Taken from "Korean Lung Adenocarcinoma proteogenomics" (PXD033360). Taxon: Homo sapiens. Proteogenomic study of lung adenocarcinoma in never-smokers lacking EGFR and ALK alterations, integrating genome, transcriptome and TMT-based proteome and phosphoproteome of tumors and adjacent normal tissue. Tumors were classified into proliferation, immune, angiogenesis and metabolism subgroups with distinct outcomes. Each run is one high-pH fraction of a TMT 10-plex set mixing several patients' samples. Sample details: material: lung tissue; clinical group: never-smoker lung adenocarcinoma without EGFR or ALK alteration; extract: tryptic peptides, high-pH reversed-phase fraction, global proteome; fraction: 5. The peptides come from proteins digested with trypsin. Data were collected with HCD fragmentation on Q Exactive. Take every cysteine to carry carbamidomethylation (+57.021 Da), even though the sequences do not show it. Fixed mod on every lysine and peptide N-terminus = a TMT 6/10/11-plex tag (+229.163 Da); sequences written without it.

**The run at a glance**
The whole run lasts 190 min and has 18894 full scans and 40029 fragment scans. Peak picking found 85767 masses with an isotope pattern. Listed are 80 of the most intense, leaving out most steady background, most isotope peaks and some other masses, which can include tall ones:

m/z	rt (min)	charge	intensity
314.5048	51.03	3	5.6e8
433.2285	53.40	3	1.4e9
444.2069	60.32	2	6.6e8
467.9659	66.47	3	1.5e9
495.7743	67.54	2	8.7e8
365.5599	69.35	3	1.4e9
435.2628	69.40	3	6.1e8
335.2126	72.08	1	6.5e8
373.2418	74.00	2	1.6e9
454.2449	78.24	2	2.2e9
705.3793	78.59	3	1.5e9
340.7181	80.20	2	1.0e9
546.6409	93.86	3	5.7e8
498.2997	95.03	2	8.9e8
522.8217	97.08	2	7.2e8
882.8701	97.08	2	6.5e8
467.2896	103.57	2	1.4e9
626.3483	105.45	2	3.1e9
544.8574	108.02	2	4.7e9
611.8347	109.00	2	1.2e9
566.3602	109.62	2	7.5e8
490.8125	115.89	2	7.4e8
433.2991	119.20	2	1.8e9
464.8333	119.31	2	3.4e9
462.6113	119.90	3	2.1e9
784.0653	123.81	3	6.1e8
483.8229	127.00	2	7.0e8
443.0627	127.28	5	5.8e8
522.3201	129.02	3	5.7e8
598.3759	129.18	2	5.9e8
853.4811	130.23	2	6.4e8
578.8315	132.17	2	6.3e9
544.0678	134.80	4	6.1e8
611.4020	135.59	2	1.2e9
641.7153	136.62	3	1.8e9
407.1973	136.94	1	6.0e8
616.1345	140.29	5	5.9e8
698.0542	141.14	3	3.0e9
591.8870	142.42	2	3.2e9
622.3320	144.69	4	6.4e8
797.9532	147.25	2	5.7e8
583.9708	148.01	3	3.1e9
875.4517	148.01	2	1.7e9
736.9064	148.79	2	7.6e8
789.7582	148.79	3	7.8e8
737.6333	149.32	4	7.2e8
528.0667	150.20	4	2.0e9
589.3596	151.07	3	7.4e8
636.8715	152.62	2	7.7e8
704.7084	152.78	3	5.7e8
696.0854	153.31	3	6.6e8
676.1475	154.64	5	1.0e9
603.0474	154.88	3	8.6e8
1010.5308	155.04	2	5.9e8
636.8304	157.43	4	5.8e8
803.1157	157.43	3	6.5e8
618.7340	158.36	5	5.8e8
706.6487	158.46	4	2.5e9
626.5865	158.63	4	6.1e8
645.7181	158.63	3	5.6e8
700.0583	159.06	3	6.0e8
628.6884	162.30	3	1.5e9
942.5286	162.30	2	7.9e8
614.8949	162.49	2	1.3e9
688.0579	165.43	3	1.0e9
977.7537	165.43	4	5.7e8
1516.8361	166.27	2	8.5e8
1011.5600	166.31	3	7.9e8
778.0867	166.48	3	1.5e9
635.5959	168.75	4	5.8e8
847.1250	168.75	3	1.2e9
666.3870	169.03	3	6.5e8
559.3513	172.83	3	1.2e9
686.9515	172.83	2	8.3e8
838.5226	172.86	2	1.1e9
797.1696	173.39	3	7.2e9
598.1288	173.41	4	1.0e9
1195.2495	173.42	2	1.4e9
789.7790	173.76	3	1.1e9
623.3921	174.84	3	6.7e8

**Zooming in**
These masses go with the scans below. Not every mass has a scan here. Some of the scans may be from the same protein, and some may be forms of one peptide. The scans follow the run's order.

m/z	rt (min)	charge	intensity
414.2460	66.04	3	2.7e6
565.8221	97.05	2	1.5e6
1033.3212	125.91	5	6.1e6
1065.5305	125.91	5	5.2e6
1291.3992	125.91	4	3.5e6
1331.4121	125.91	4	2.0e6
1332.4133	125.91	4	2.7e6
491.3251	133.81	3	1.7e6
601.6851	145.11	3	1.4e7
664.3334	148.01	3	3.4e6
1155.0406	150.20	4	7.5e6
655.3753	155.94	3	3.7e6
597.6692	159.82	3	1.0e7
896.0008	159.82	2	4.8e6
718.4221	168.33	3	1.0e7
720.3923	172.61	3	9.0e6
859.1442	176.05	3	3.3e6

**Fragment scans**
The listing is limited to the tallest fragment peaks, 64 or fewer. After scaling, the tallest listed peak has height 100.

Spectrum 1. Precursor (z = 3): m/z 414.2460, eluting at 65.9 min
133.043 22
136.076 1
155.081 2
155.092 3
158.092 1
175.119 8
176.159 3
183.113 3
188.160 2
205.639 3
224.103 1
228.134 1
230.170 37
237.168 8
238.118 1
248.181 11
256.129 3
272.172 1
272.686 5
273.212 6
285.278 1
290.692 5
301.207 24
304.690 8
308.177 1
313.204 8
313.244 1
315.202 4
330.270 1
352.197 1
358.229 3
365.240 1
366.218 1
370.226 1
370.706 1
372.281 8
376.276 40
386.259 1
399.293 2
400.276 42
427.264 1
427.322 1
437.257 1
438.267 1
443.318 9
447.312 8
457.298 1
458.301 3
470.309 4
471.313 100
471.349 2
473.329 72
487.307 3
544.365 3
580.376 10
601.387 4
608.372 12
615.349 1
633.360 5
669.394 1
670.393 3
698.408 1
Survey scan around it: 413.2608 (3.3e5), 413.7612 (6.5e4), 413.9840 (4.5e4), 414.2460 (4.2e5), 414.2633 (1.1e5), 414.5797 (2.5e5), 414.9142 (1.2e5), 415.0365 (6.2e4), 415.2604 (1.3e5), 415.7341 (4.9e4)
Peak annotations:
C(cam) immonium 133.04
intact tag 230.17
y2^2 237.17
a1 273.21
b1 301.21
b4^2 304.69
a2 372.28
y1 376.28
b2 400.28
a3 443.32
b3 471.31
y2 473.33
a4 580.38
b4 608.37
y3-18 615.35
y3 633.36
Peptide call: AVAHCPK 0.99

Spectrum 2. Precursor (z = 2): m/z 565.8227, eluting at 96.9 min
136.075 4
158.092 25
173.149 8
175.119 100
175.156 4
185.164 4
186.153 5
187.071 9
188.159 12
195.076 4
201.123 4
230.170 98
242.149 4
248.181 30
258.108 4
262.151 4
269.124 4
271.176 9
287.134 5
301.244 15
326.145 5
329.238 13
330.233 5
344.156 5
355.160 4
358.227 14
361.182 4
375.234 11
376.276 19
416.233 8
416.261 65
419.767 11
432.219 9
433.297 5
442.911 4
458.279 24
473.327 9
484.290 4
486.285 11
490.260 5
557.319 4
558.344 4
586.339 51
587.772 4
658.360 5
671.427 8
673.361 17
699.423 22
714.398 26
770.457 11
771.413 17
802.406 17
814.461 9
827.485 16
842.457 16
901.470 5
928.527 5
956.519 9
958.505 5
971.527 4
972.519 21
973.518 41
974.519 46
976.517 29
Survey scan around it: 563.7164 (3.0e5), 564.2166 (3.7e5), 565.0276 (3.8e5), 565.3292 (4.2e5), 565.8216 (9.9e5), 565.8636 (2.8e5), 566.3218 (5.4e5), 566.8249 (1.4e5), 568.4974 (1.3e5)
Peak annotations:
y1-17 158.09
y1 175.12
intact tag 230.17
int LAG 242.15
int AGE 258.11
y2-17 287.13
a1 301.24
b1 329.24
y3-17 344.16
y3 361.18
y4 432.22
b2 458.28
a3 558.34
b3 586.34
a4 671.43
y6 673.36
b4 699.42
b5 770.46
y7 802.41
b6 827.49
a7 928.53
b7 956.52
Peptide call: VEQLAGER 0.99

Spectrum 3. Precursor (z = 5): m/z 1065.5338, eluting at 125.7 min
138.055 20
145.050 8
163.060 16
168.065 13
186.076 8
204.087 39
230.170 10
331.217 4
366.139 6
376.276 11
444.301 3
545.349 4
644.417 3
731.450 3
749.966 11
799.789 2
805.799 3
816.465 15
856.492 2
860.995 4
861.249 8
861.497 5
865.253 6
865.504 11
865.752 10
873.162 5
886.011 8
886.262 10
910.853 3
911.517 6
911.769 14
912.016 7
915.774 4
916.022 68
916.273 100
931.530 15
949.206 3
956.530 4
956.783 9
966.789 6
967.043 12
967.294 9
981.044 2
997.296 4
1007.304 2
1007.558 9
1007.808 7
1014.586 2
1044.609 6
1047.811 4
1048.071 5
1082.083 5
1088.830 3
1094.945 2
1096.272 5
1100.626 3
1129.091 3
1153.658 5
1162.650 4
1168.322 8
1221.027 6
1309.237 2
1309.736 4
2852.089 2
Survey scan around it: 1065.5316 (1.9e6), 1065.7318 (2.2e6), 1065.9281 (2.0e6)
Peak annotations:
oxonium HexNAc fragment 138.06
oxonium HexNAc-2H2O 168.07
oxonium HexNAc-H2O 186.08
oxonium HexNAc 204.09
intact tag 230.17
b1 331.22
oxonium HexHexNAc 366.14
y1 376.28
b2 444.30
b3 545.35
b4 644.42
b5 731.45
b10^2 749.97
y5 816.47
Y0^4 865.25
Y0^4 iso1 865.50
Y0^4 iso2 865.75
Y1^4 916.02
Y1^4 iso1 916.27
b7 931.53
Y2^4 966.79
Y2^4 iso1 967.04
Y2^4 iso2 967.29
Y3^4 1007.30
Y3^4 iso1 1007.56
Y3^4 iso2 1007.81
b8 1044.61
Y4^4 1047.81
Y4^4 iso1 1048.07
Y1^3 1221.03
Peptide call: TITVSAELPKPSISSN(+1864.63)NSKPVEDK via the M+1 peak 0.90

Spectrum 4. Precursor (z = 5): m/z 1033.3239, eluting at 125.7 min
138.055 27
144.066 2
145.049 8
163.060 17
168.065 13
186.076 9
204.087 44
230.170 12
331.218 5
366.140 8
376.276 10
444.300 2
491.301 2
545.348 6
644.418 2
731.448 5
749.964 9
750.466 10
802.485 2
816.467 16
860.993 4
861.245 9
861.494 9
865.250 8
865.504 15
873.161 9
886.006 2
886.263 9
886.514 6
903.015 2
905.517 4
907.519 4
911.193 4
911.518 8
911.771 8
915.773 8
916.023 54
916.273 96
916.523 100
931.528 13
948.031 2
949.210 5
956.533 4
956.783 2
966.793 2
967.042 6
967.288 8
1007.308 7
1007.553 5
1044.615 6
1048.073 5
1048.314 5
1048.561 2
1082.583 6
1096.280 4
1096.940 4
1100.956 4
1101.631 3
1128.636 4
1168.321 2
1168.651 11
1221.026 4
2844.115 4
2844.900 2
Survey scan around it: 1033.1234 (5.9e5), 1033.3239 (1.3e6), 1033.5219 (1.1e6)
Peak annotations:
oxonium HexNAc fragment 138.06
oxonium HexNAc fragment 144.07
oxonium HexNAc-2H2O 168.07
oxonium HexNAc-H2O 186.08
oxonium HexNAc 204.09
intact tag 230.17
b1 331.22
oxonium HexHexNAc 366.14
y1 376.28
b2 444.30
y2 491.30
b3 545.35
b4 644.42
b5 731.45
b10^2 749.96
b10^2 iso1 750.47
b6 802.49
y5 816.47
Y0^4 865.25
Y0^4 iso1 865.50
Y1^4 916.02
Y1^4 iso1 916.27
Y1^4 iso2 916.52
b7 931.53
Y2^4 966.79
Y2^4 iso1 967.04
Y2^4 iso2 967.29
Y3^4 1007.31
Y3^4 iso1 1007.55
b8 1044.62
Y1^3 1221.03
Peptide call: TITVSAELPKPSISSN(+1702.58)NSKPVEDK via the M+2 peak 0.90

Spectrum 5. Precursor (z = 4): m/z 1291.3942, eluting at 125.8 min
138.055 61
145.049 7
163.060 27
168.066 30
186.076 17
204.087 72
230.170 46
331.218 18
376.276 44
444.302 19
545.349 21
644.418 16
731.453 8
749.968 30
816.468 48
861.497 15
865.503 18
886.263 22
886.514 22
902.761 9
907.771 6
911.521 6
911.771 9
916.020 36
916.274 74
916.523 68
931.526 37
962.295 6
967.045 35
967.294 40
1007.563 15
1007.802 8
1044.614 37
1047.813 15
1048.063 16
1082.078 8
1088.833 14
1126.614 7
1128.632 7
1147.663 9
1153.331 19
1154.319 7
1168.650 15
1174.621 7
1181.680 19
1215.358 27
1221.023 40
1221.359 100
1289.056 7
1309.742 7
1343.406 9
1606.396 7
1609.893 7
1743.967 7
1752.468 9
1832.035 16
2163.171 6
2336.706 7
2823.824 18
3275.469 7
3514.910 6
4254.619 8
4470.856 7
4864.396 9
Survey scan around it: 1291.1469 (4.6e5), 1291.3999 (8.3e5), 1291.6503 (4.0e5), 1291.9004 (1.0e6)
Peak annotations:
oxonium HexNAc fragment 138.06
oxonium HexNAc-2H2O 168.07
oxonium HexNAc-H2O 186.08
oxonium HexNAc 204.09
intact tag 230.17
b1 331.22
y1 376.28
b2 444.30
b3 545.35
b4 644.42
b5 731.45
b10^2 749.97
y5 816.47
Y1^4 916.02
Y1^4 iso1 916.27
Y1^4 iso2 916.52
b7 931.53
b8 1044.61
Y4^4 1047.81
Y4^4 iso1 1048.06
Y0^3 1153.33
Y1^3 1221.02
Y1^3 iso1 1221.36
Peptide call: TITVSAELPKPSISSN(+1702.58)NSKPVEDK via the M+2 peak 0.90

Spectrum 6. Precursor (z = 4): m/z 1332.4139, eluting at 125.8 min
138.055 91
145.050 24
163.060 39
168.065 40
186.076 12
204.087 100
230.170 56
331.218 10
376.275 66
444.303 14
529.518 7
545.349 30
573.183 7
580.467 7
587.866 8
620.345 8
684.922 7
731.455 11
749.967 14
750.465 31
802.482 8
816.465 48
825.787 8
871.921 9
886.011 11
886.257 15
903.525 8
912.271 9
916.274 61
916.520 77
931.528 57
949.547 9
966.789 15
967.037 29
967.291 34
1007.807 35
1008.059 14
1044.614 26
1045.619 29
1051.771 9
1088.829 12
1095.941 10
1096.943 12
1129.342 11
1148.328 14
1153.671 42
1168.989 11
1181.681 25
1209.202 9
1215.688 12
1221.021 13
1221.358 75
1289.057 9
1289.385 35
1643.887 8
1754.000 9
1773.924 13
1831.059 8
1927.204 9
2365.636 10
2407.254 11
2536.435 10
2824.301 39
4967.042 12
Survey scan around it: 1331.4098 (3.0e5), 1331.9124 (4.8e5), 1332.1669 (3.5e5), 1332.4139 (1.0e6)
Peak annotations:
oxonium HexNAc fragment 138.06
oxonium HexNAc-2H2O 168.07
oxonium HexNAc-H2O 186.08
oxonium HexNAc 204.09
intact tag 230.17
b1 331.22
y1 376.28
b2 444.30
b3 545.35
y3 620.35
b5 731.46
b10^2 749.97
b6 802.48
y5 816.47
b7 931.53
Y2^4 966.79
Y2^4 iso1 967.04
Y2^4 iso2 967.29
b8 1044.61
b8 iso1 1045.62
Y1^3 1221.02
Peptide call: TITVSAELPKPSISSNNSKPVEDK plus an N-glycan near 1867 Da; its composition is open, taking the precursor as the M+2 isotope peak 0.90

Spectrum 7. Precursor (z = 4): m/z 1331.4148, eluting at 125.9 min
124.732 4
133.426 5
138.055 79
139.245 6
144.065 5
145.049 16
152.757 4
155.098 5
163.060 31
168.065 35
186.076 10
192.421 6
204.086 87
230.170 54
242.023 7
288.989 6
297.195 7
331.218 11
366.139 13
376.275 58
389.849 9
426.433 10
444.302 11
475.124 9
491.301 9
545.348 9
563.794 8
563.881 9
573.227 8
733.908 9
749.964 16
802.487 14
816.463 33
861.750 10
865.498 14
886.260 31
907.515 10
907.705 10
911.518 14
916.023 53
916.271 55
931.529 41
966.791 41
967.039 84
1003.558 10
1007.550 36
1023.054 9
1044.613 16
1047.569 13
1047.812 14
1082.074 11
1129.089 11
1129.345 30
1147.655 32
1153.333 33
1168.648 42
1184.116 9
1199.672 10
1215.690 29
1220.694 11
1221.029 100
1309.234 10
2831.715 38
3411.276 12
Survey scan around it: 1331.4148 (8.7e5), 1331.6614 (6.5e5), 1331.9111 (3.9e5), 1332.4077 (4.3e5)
Peak annotations:
oxonium HexNAc fragment 138.06
oxonium HexNAc fragment 144.07
oxonium HexNAc-2H2O 168.07
oxonium HexNAc-H2O 186.08
oxonium HexNAc 204.09
intact tag 230.17
b1 331.22
oxonium HexHexNAc 366.14
y1 376.28
b2 444.30
y2 491.30
b3 545.35
b10^2 749.96
b6 802.49
y5 816.46
Y1^4 916.02
Y1^4 iso1 916.27
b7 931.53
Y2^4 966.79
Y2^4 iso1 967.04
b8 1044.61
Y4^4 1047.81
Y0^3 1153.33
Y1^3 1221.03
Peptide call: TITVSAELPKPSISSN(+1864.63)NSKPVEDK 0.90

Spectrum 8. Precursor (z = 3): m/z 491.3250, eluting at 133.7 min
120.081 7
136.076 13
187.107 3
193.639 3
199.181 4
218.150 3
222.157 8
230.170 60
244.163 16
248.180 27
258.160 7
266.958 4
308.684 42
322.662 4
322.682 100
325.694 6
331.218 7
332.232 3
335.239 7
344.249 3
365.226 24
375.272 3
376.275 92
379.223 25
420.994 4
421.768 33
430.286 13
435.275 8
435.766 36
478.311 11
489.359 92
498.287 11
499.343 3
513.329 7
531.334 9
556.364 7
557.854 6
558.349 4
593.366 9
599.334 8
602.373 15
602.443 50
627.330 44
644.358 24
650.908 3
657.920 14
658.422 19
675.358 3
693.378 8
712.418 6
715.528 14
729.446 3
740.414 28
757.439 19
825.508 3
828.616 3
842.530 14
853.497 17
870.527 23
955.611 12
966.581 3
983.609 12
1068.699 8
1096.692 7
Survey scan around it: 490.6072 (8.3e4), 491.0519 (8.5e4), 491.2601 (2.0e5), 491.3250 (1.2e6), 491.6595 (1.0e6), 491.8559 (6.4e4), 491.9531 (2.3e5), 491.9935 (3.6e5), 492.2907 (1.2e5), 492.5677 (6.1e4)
Peak annotations:
b1^2 193.64
intact tag 230.17
b2^2 258.16
b3^2 322.68
y1 376.28
b4^2 379.22
b5^2 435.77
y2 489.36
b2-17 498.29
y3 602.44
b3-17 627.33
b3 644.36
y4 715.53
a4 729.45
b4-17 740.41
b4 757.44
y5 828.62
a5 842.53
b5-17 853.50
b5 870.53
a6 955.61
b6-17 966.58
b6 983.61
a7 1068.70
b7 1096.69
Peptide call: REELLLLK 0.99

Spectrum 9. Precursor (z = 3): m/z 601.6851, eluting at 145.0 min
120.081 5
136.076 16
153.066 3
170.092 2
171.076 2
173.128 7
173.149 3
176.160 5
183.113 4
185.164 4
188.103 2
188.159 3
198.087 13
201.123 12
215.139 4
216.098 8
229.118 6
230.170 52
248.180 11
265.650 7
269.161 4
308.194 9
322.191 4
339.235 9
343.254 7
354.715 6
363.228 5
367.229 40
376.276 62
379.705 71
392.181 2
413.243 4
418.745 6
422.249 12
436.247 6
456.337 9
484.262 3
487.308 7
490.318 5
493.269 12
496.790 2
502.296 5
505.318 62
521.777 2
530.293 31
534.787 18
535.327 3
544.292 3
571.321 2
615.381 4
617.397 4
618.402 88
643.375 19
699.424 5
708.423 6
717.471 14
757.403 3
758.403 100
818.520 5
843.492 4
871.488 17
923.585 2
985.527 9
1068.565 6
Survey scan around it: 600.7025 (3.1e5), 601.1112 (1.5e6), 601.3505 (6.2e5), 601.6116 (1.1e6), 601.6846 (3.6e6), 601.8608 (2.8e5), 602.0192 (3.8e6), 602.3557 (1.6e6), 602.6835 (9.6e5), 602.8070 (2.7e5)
Peak annotations:
Y immonium 136.08
int TV-28 173.13
int TV-18 183.11
int NT-28 188.10
int NT-18 198.09
int TV 201.12
int NT 216.10
int LD 229.12
intact tag 230.17
b2^2 265.65
b3^2 322.19
a1 339.24
b1 367.23
y1 376.28
b4^2 379.71
int YLD 392.18
b5^2 436.25
b6-18^2 484.26
y2-18 487.31
b6^2 493.27
a2 502.30
y2 505.32
b2 530.29
b7-18^2 534.79
a3 615.38
y3 618.40
b3 643.38
y4 717.47
b4 758.40
y5 818.52
a5 843.49
b5 871.49
b6 985.53
b7-18 1068.57
Peptide call: HYLDINTVLEK 0.99

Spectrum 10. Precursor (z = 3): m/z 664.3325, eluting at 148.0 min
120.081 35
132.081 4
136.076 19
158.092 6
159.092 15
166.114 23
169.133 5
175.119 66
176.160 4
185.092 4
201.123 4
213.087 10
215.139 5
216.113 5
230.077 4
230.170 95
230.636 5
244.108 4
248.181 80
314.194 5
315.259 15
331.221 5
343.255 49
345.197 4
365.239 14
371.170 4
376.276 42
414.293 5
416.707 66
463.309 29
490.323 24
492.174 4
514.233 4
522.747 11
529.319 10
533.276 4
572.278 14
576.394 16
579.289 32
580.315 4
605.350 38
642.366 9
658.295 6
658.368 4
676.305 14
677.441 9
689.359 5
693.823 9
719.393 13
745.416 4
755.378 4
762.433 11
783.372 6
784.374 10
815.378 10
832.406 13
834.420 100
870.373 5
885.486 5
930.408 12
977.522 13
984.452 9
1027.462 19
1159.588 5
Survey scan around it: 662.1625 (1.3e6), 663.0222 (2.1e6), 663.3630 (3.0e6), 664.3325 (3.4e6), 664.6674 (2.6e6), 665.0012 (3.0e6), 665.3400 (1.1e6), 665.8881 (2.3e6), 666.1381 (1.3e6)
Peak annotations:
F immonium 120.08
y1-17 158.09
W immonium 159.09
y2^2 166.11
y1 175.12
int PD-28 185.09
int PD 213.09
int GW-28 216.11
int DN 230.08
intact tag 230.17
y3^2 230.64
int GW 244.11
y2-17 314.19
a1 315.26
y2 331.22
b1 343.26
y6^2 416.71
b2 490.32
int FDND 492.17
y8-17^2 514.23
y8^2 522.75
y4-17 572.28
y9^2 579.29
b3 605.35
y11^2 693.82
b4 719.39
y6-17 815.38
y6 832.41
b5 834.42
y7-17 930.41
y8-17 1027.46
b8 1159.59
Peptide call: LFDNDLPDGWEERR 0.99

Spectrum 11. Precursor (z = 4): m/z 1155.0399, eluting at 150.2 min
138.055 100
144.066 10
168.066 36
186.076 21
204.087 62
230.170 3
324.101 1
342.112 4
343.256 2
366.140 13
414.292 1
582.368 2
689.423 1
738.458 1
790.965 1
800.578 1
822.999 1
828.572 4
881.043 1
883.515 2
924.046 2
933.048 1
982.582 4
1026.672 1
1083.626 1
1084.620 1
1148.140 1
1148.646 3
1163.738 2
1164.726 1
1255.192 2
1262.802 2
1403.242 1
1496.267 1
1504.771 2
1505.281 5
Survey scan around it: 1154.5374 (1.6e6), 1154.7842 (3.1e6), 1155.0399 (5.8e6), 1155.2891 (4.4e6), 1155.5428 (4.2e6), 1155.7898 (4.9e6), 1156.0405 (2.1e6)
Peak annotations:
oxonium HexNAc fragment 138.06
oxonium HexNAc fragment 144.07
oxonium HexNAc-2H2O 168.07
oxonium HexNAc-H2O 186.08
oxonium HexNAc 204.09
intact tag 230.17
y2-18 324.10
y2 342.11
b1 343.26
oxonium HexHexNAc 366.14
b2 414.29
b7^2 582.37
b10^2 738.46
a4 800.58
b12-17^2 823.00
b4 828.57
b13^2 881.04
b6 1026.67
b7 1163.74
b8 1262.80
Y0^2 1403.24
Y1^2 1504.77
Y1^2 iso1 1505.28
Peptide call: LAGKPTHVNVSVVMAEVDGTCY, glycosylated (about 1810 Da of glycan, composition uncertain), taking the precursor as the M+2 isotope peak 0.90

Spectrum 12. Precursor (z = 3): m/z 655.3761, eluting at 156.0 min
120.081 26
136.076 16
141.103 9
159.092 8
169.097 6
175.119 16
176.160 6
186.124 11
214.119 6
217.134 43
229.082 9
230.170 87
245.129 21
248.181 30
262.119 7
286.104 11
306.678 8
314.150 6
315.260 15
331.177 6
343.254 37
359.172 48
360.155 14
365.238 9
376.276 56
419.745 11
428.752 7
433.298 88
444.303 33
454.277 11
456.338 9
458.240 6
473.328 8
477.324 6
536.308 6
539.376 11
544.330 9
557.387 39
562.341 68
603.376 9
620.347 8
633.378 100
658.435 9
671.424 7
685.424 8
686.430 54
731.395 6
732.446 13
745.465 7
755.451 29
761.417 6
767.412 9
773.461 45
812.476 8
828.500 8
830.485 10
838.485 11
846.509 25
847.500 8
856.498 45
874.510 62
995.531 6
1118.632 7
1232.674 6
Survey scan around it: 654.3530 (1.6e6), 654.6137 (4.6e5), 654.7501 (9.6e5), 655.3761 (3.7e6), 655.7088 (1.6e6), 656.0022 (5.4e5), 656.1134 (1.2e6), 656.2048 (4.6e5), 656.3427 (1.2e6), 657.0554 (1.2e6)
Peak annotations:
F immonium 120.08
int NV-28 186.12
int NV 214.12
int PF-28 217.13
intact tag 230.17
int PF 245.13
int FN 262.12
a1 315.26
b1 343.25
int PFN 359.17
y1 376.28
y2 433.30
b2 444.30
int PFNV 458.24
b3-18 539.38
y3-18 544.33
b3 557.39
y3 562.34
y4 633.38
a4 658.44
b4 686.43
y5 732.45
a5 745.47
b5-18 755.45
b5 773.46
a6 846.51
b6-18 856.50
b6 874.51
b8 1118.63
b9 1232.67
Peptide call: LTIESTPFNVAEGK 0.99

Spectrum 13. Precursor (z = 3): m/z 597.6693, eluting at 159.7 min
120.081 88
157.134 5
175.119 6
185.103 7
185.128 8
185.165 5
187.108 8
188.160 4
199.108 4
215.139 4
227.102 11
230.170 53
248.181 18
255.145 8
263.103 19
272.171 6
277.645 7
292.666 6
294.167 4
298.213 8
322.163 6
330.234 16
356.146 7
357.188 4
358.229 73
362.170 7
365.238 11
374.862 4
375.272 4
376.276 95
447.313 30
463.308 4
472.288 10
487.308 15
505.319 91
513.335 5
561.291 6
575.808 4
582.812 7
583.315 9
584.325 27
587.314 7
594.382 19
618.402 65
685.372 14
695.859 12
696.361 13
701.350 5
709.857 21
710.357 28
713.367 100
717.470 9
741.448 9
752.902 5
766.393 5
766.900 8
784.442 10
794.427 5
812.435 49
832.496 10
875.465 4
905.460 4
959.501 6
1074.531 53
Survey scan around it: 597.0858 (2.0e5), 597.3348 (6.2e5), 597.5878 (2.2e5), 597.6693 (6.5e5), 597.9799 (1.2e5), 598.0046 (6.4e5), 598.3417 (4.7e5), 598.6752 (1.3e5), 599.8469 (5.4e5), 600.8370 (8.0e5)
Peak annotations:
F immonium 120.08
int PE-28 199.11
int PE 227.10
intact tag 230.17
int FD 263.10
a1 330.23
int PEE 356.15
b1 358.23
int VFD 362.17
y1 376.28
y2-18 487.31
y2 505.32
b3 584.33
y3 618.40
a4 685.37
b4 713.37
y4 717.47
a5 784.44
b5-18 794.43
b5 812.44
y5 832.50
b6 959.50
b7 1074.53
Peptide call: QPEEVFDVLEK 0.99

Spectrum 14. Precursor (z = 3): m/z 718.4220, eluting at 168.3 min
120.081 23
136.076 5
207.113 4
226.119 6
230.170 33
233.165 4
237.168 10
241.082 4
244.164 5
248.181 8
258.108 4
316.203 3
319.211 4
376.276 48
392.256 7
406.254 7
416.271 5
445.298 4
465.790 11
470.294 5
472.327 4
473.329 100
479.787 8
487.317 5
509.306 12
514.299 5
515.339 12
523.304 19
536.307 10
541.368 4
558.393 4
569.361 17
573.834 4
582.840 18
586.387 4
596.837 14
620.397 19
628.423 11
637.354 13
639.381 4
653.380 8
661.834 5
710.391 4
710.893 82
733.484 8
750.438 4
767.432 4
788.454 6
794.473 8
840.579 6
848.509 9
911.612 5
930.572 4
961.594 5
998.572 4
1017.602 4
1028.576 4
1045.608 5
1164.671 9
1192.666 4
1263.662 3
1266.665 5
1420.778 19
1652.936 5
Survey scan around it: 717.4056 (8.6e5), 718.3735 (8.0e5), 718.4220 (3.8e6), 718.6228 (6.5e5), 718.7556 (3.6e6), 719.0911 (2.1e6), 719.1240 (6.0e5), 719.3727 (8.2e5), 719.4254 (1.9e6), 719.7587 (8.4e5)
Peak annotations:
F immonium 120.08
int PQ 226.12
intact tag 230.17
y2^2 237.17
b2^2 244.16
y1 376.28
b5^2 406.25
b2-17 470.29
y2 473.33
b6^2 479.79
b2 487.32
b7-18^2 514.30
b7^2 523.30
a3 558.39
b3-17 569.36
b3 586.39
b8^2 596.84
y3 620.40
b9^2 653.38
b10^2 710.89
y4 733.48
b11^2 767.43
b5-17 794.47
y5 848.51
y6 961.59
a7 1017.60
b7-17 1028.58
b7 1045.61
a8 1164.67
b8 1192.67
b10 1420.78
Peptide call: TRVPQFSFLDIFPK 0.99

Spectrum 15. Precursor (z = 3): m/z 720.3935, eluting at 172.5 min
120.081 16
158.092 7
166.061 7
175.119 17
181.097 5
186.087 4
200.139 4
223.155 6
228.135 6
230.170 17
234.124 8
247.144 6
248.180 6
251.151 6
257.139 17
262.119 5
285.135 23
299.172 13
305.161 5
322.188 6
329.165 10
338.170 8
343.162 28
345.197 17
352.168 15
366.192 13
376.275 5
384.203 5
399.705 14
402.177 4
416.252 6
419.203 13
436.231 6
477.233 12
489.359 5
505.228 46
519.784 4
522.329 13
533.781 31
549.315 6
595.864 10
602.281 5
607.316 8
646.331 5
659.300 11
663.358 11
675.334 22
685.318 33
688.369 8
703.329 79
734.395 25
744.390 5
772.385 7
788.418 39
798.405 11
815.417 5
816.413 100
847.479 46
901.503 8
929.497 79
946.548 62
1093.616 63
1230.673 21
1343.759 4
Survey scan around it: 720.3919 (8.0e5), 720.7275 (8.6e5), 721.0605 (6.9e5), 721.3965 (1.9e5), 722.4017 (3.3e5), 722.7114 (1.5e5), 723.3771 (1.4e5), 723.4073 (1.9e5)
Peak annotations:
F immonium 120.08
y1-17 158.09
y1 175.12
int AN 186.09
int NI-28 200.14
int IH-28 223.16
int NI 228.14
intact tag 230.17
int NF-28 234.12
int FV 247.14
int IH 251.15
int HF-28 257.14
int NF 262.12
int HF 285.14
int LAN 299.17
y2-17 305.16
y2 322.19
b1 345.20
int HFV 384.20
y3-17 419.20
y3 436.23
a2 477.23
b2 505.23
b7^2 533.78
y4 549.32
b3 602.28
b8^2 607.32
y5-17 646.33
y5 663.36
a4 675.33
b4-18 685.32
b4 703.33
y6 734.40
a5 788.42
b5-18 798.41
b5 816.41
y7 847.48
a6 901.50
b6 929.50
y8 946.55
y9 1093.62
y10 1230.67
y11 1343.76
Peptide call: DCPTIIHFVLANINFR 0.99

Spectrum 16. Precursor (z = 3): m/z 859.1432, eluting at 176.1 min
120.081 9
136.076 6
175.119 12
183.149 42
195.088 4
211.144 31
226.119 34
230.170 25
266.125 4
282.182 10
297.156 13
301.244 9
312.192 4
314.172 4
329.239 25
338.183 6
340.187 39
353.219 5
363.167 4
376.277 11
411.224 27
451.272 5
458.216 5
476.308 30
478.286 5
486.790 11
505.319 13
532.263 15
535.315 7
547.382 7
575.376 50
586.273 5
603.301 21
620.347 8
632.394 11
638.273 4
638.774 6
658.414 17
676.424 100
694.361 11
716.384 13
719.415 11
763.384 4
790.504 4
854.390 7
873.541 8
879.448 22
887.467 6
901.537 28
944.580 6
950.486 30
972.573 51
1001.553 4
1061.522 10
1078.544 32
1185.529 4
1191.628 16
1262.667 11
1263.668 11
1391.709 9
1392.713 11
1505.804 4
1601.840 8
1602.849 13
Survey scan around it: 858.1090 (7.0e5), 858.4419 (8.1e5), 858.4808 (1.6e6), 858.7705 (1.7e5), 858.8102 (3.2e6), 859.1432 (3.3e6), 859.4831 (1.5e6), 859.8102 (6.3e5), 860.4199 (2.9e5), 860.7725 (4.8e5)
Peak annotations:
F immonium 120.08
Y immonium 136.08
y1 175.12
int PL-28 183.15
int GH 195.09
int PL 211.14
int PQ 226.12
intact tag 230.17
int AGH 266.13
int APL 282.18
int PQA 297.16
a1 301.24
int LEA 314.17
b1 329.24
y2 338.18
int PLE 340.19
int QAY 363.17
int APLE 411.22
y3-17 458.22
b2 476.31
y4 532.26
a3 547.38
b3 575.38
y5-17 586.27
y5 603.30
b4-18 658.41
b4 676.42
y6 716.38
a6 873.54
y7 879.45
b6 901.54
a7 944.58
y8 950.49
b7 972.57
y9-17 1061.52
y9 1078.54
y10 1191.63
y11 1262.67
y11 iso1 1263.67
y12 1391.71
y12 iso1 1392.71
y14 1601.84
y14 iso1 1602.85
Peptide call: VFVTPQAPLEAIQAYLAGHYR via the M+2 peak 0.99

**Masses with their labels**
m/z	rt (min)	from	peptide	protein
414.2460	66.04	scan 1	AVAHCPK	PRPF6
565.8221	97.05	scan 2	VEQLAGER	UAP1L1
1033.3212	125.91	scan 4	TITVSAELPKPSISSN(+1702.58)NSKPVEDK via the M+2 peak	CEACAM5
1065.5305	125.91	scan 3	TITVSAELPKPSISSN(+1864.63)NSKPVEDK via the M+1 peak	CEACAM5
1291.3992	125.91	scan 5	TITVSAELPKPSISSN(+1702.58)NSKPVEDK via the M+2 peak	CEACAM5
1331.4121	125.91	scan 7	TITVSAELPKPSISSN(+1864.63)NSKPVEDK	CEACAM5
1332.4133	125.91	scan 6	TITVSAELPKPSISSNNSKPVEDK carrying about 1867 Da of N-glycan of unsettled composition, taking the precursor as the M+2 isotope peak	CEACAM5
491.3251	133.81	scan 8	REELLLLK	RNF213
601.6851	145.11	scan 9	HYLDINTVLEK	RNF213
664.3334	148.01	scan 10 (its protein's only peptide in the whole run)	LFDNDLPDGWEERR	SMURF2 (rests on one peptide)
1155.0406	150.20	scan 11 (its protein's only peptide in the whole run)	LAGKPTHVNVSVVMAEVDGTCY plus an N-glycan near 1810 Da; its composition is open, taking the precursor as the M+2 isotope peak	IGHA1 (rests on one peptide)
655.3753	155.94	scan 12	LTIESTPFNVAEGK	CEACAM5 (or a close relative)
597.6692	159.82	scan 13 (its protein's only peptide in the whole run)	QPEEVFDVLEK	STK4 (or a close relative) (rests on one peptide)
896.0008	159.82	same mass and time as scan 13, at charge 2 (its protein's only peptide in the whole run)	QPEEVFDVLEK	STK4 (or a close relative) (rests on one peptide)
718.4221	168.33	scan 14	TRVPQFSFLDIFPK	RNF213
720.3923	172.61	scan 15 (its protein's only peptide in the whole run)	DCPTIIHFVLANINFR	PLA2G4A (rests on one peptide)
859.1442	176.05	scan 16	VFVTPQAPLEAIQAYLAGHYR via the M+2 peak	RNF213

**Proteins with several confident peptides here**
- Scans 3, 4, 5, 6, 7 and 12: 2 peptides of Cell adhesion molecule CEACAM5 (CEACAM5, P06731). These scans cover residues 36-49 and 493-516 of its 702 residues. 1 of the peptides could also come from a close relative.
- Scans 8, 9, 14 and 16: 4 peptides of E3 ubiquitin-protein ligase RNF213 (RNF213, Q63HN8). These scans cover residues 1144-1151, 1948-1968, 2116-2129 and 3172-3182 of its 5207 residues.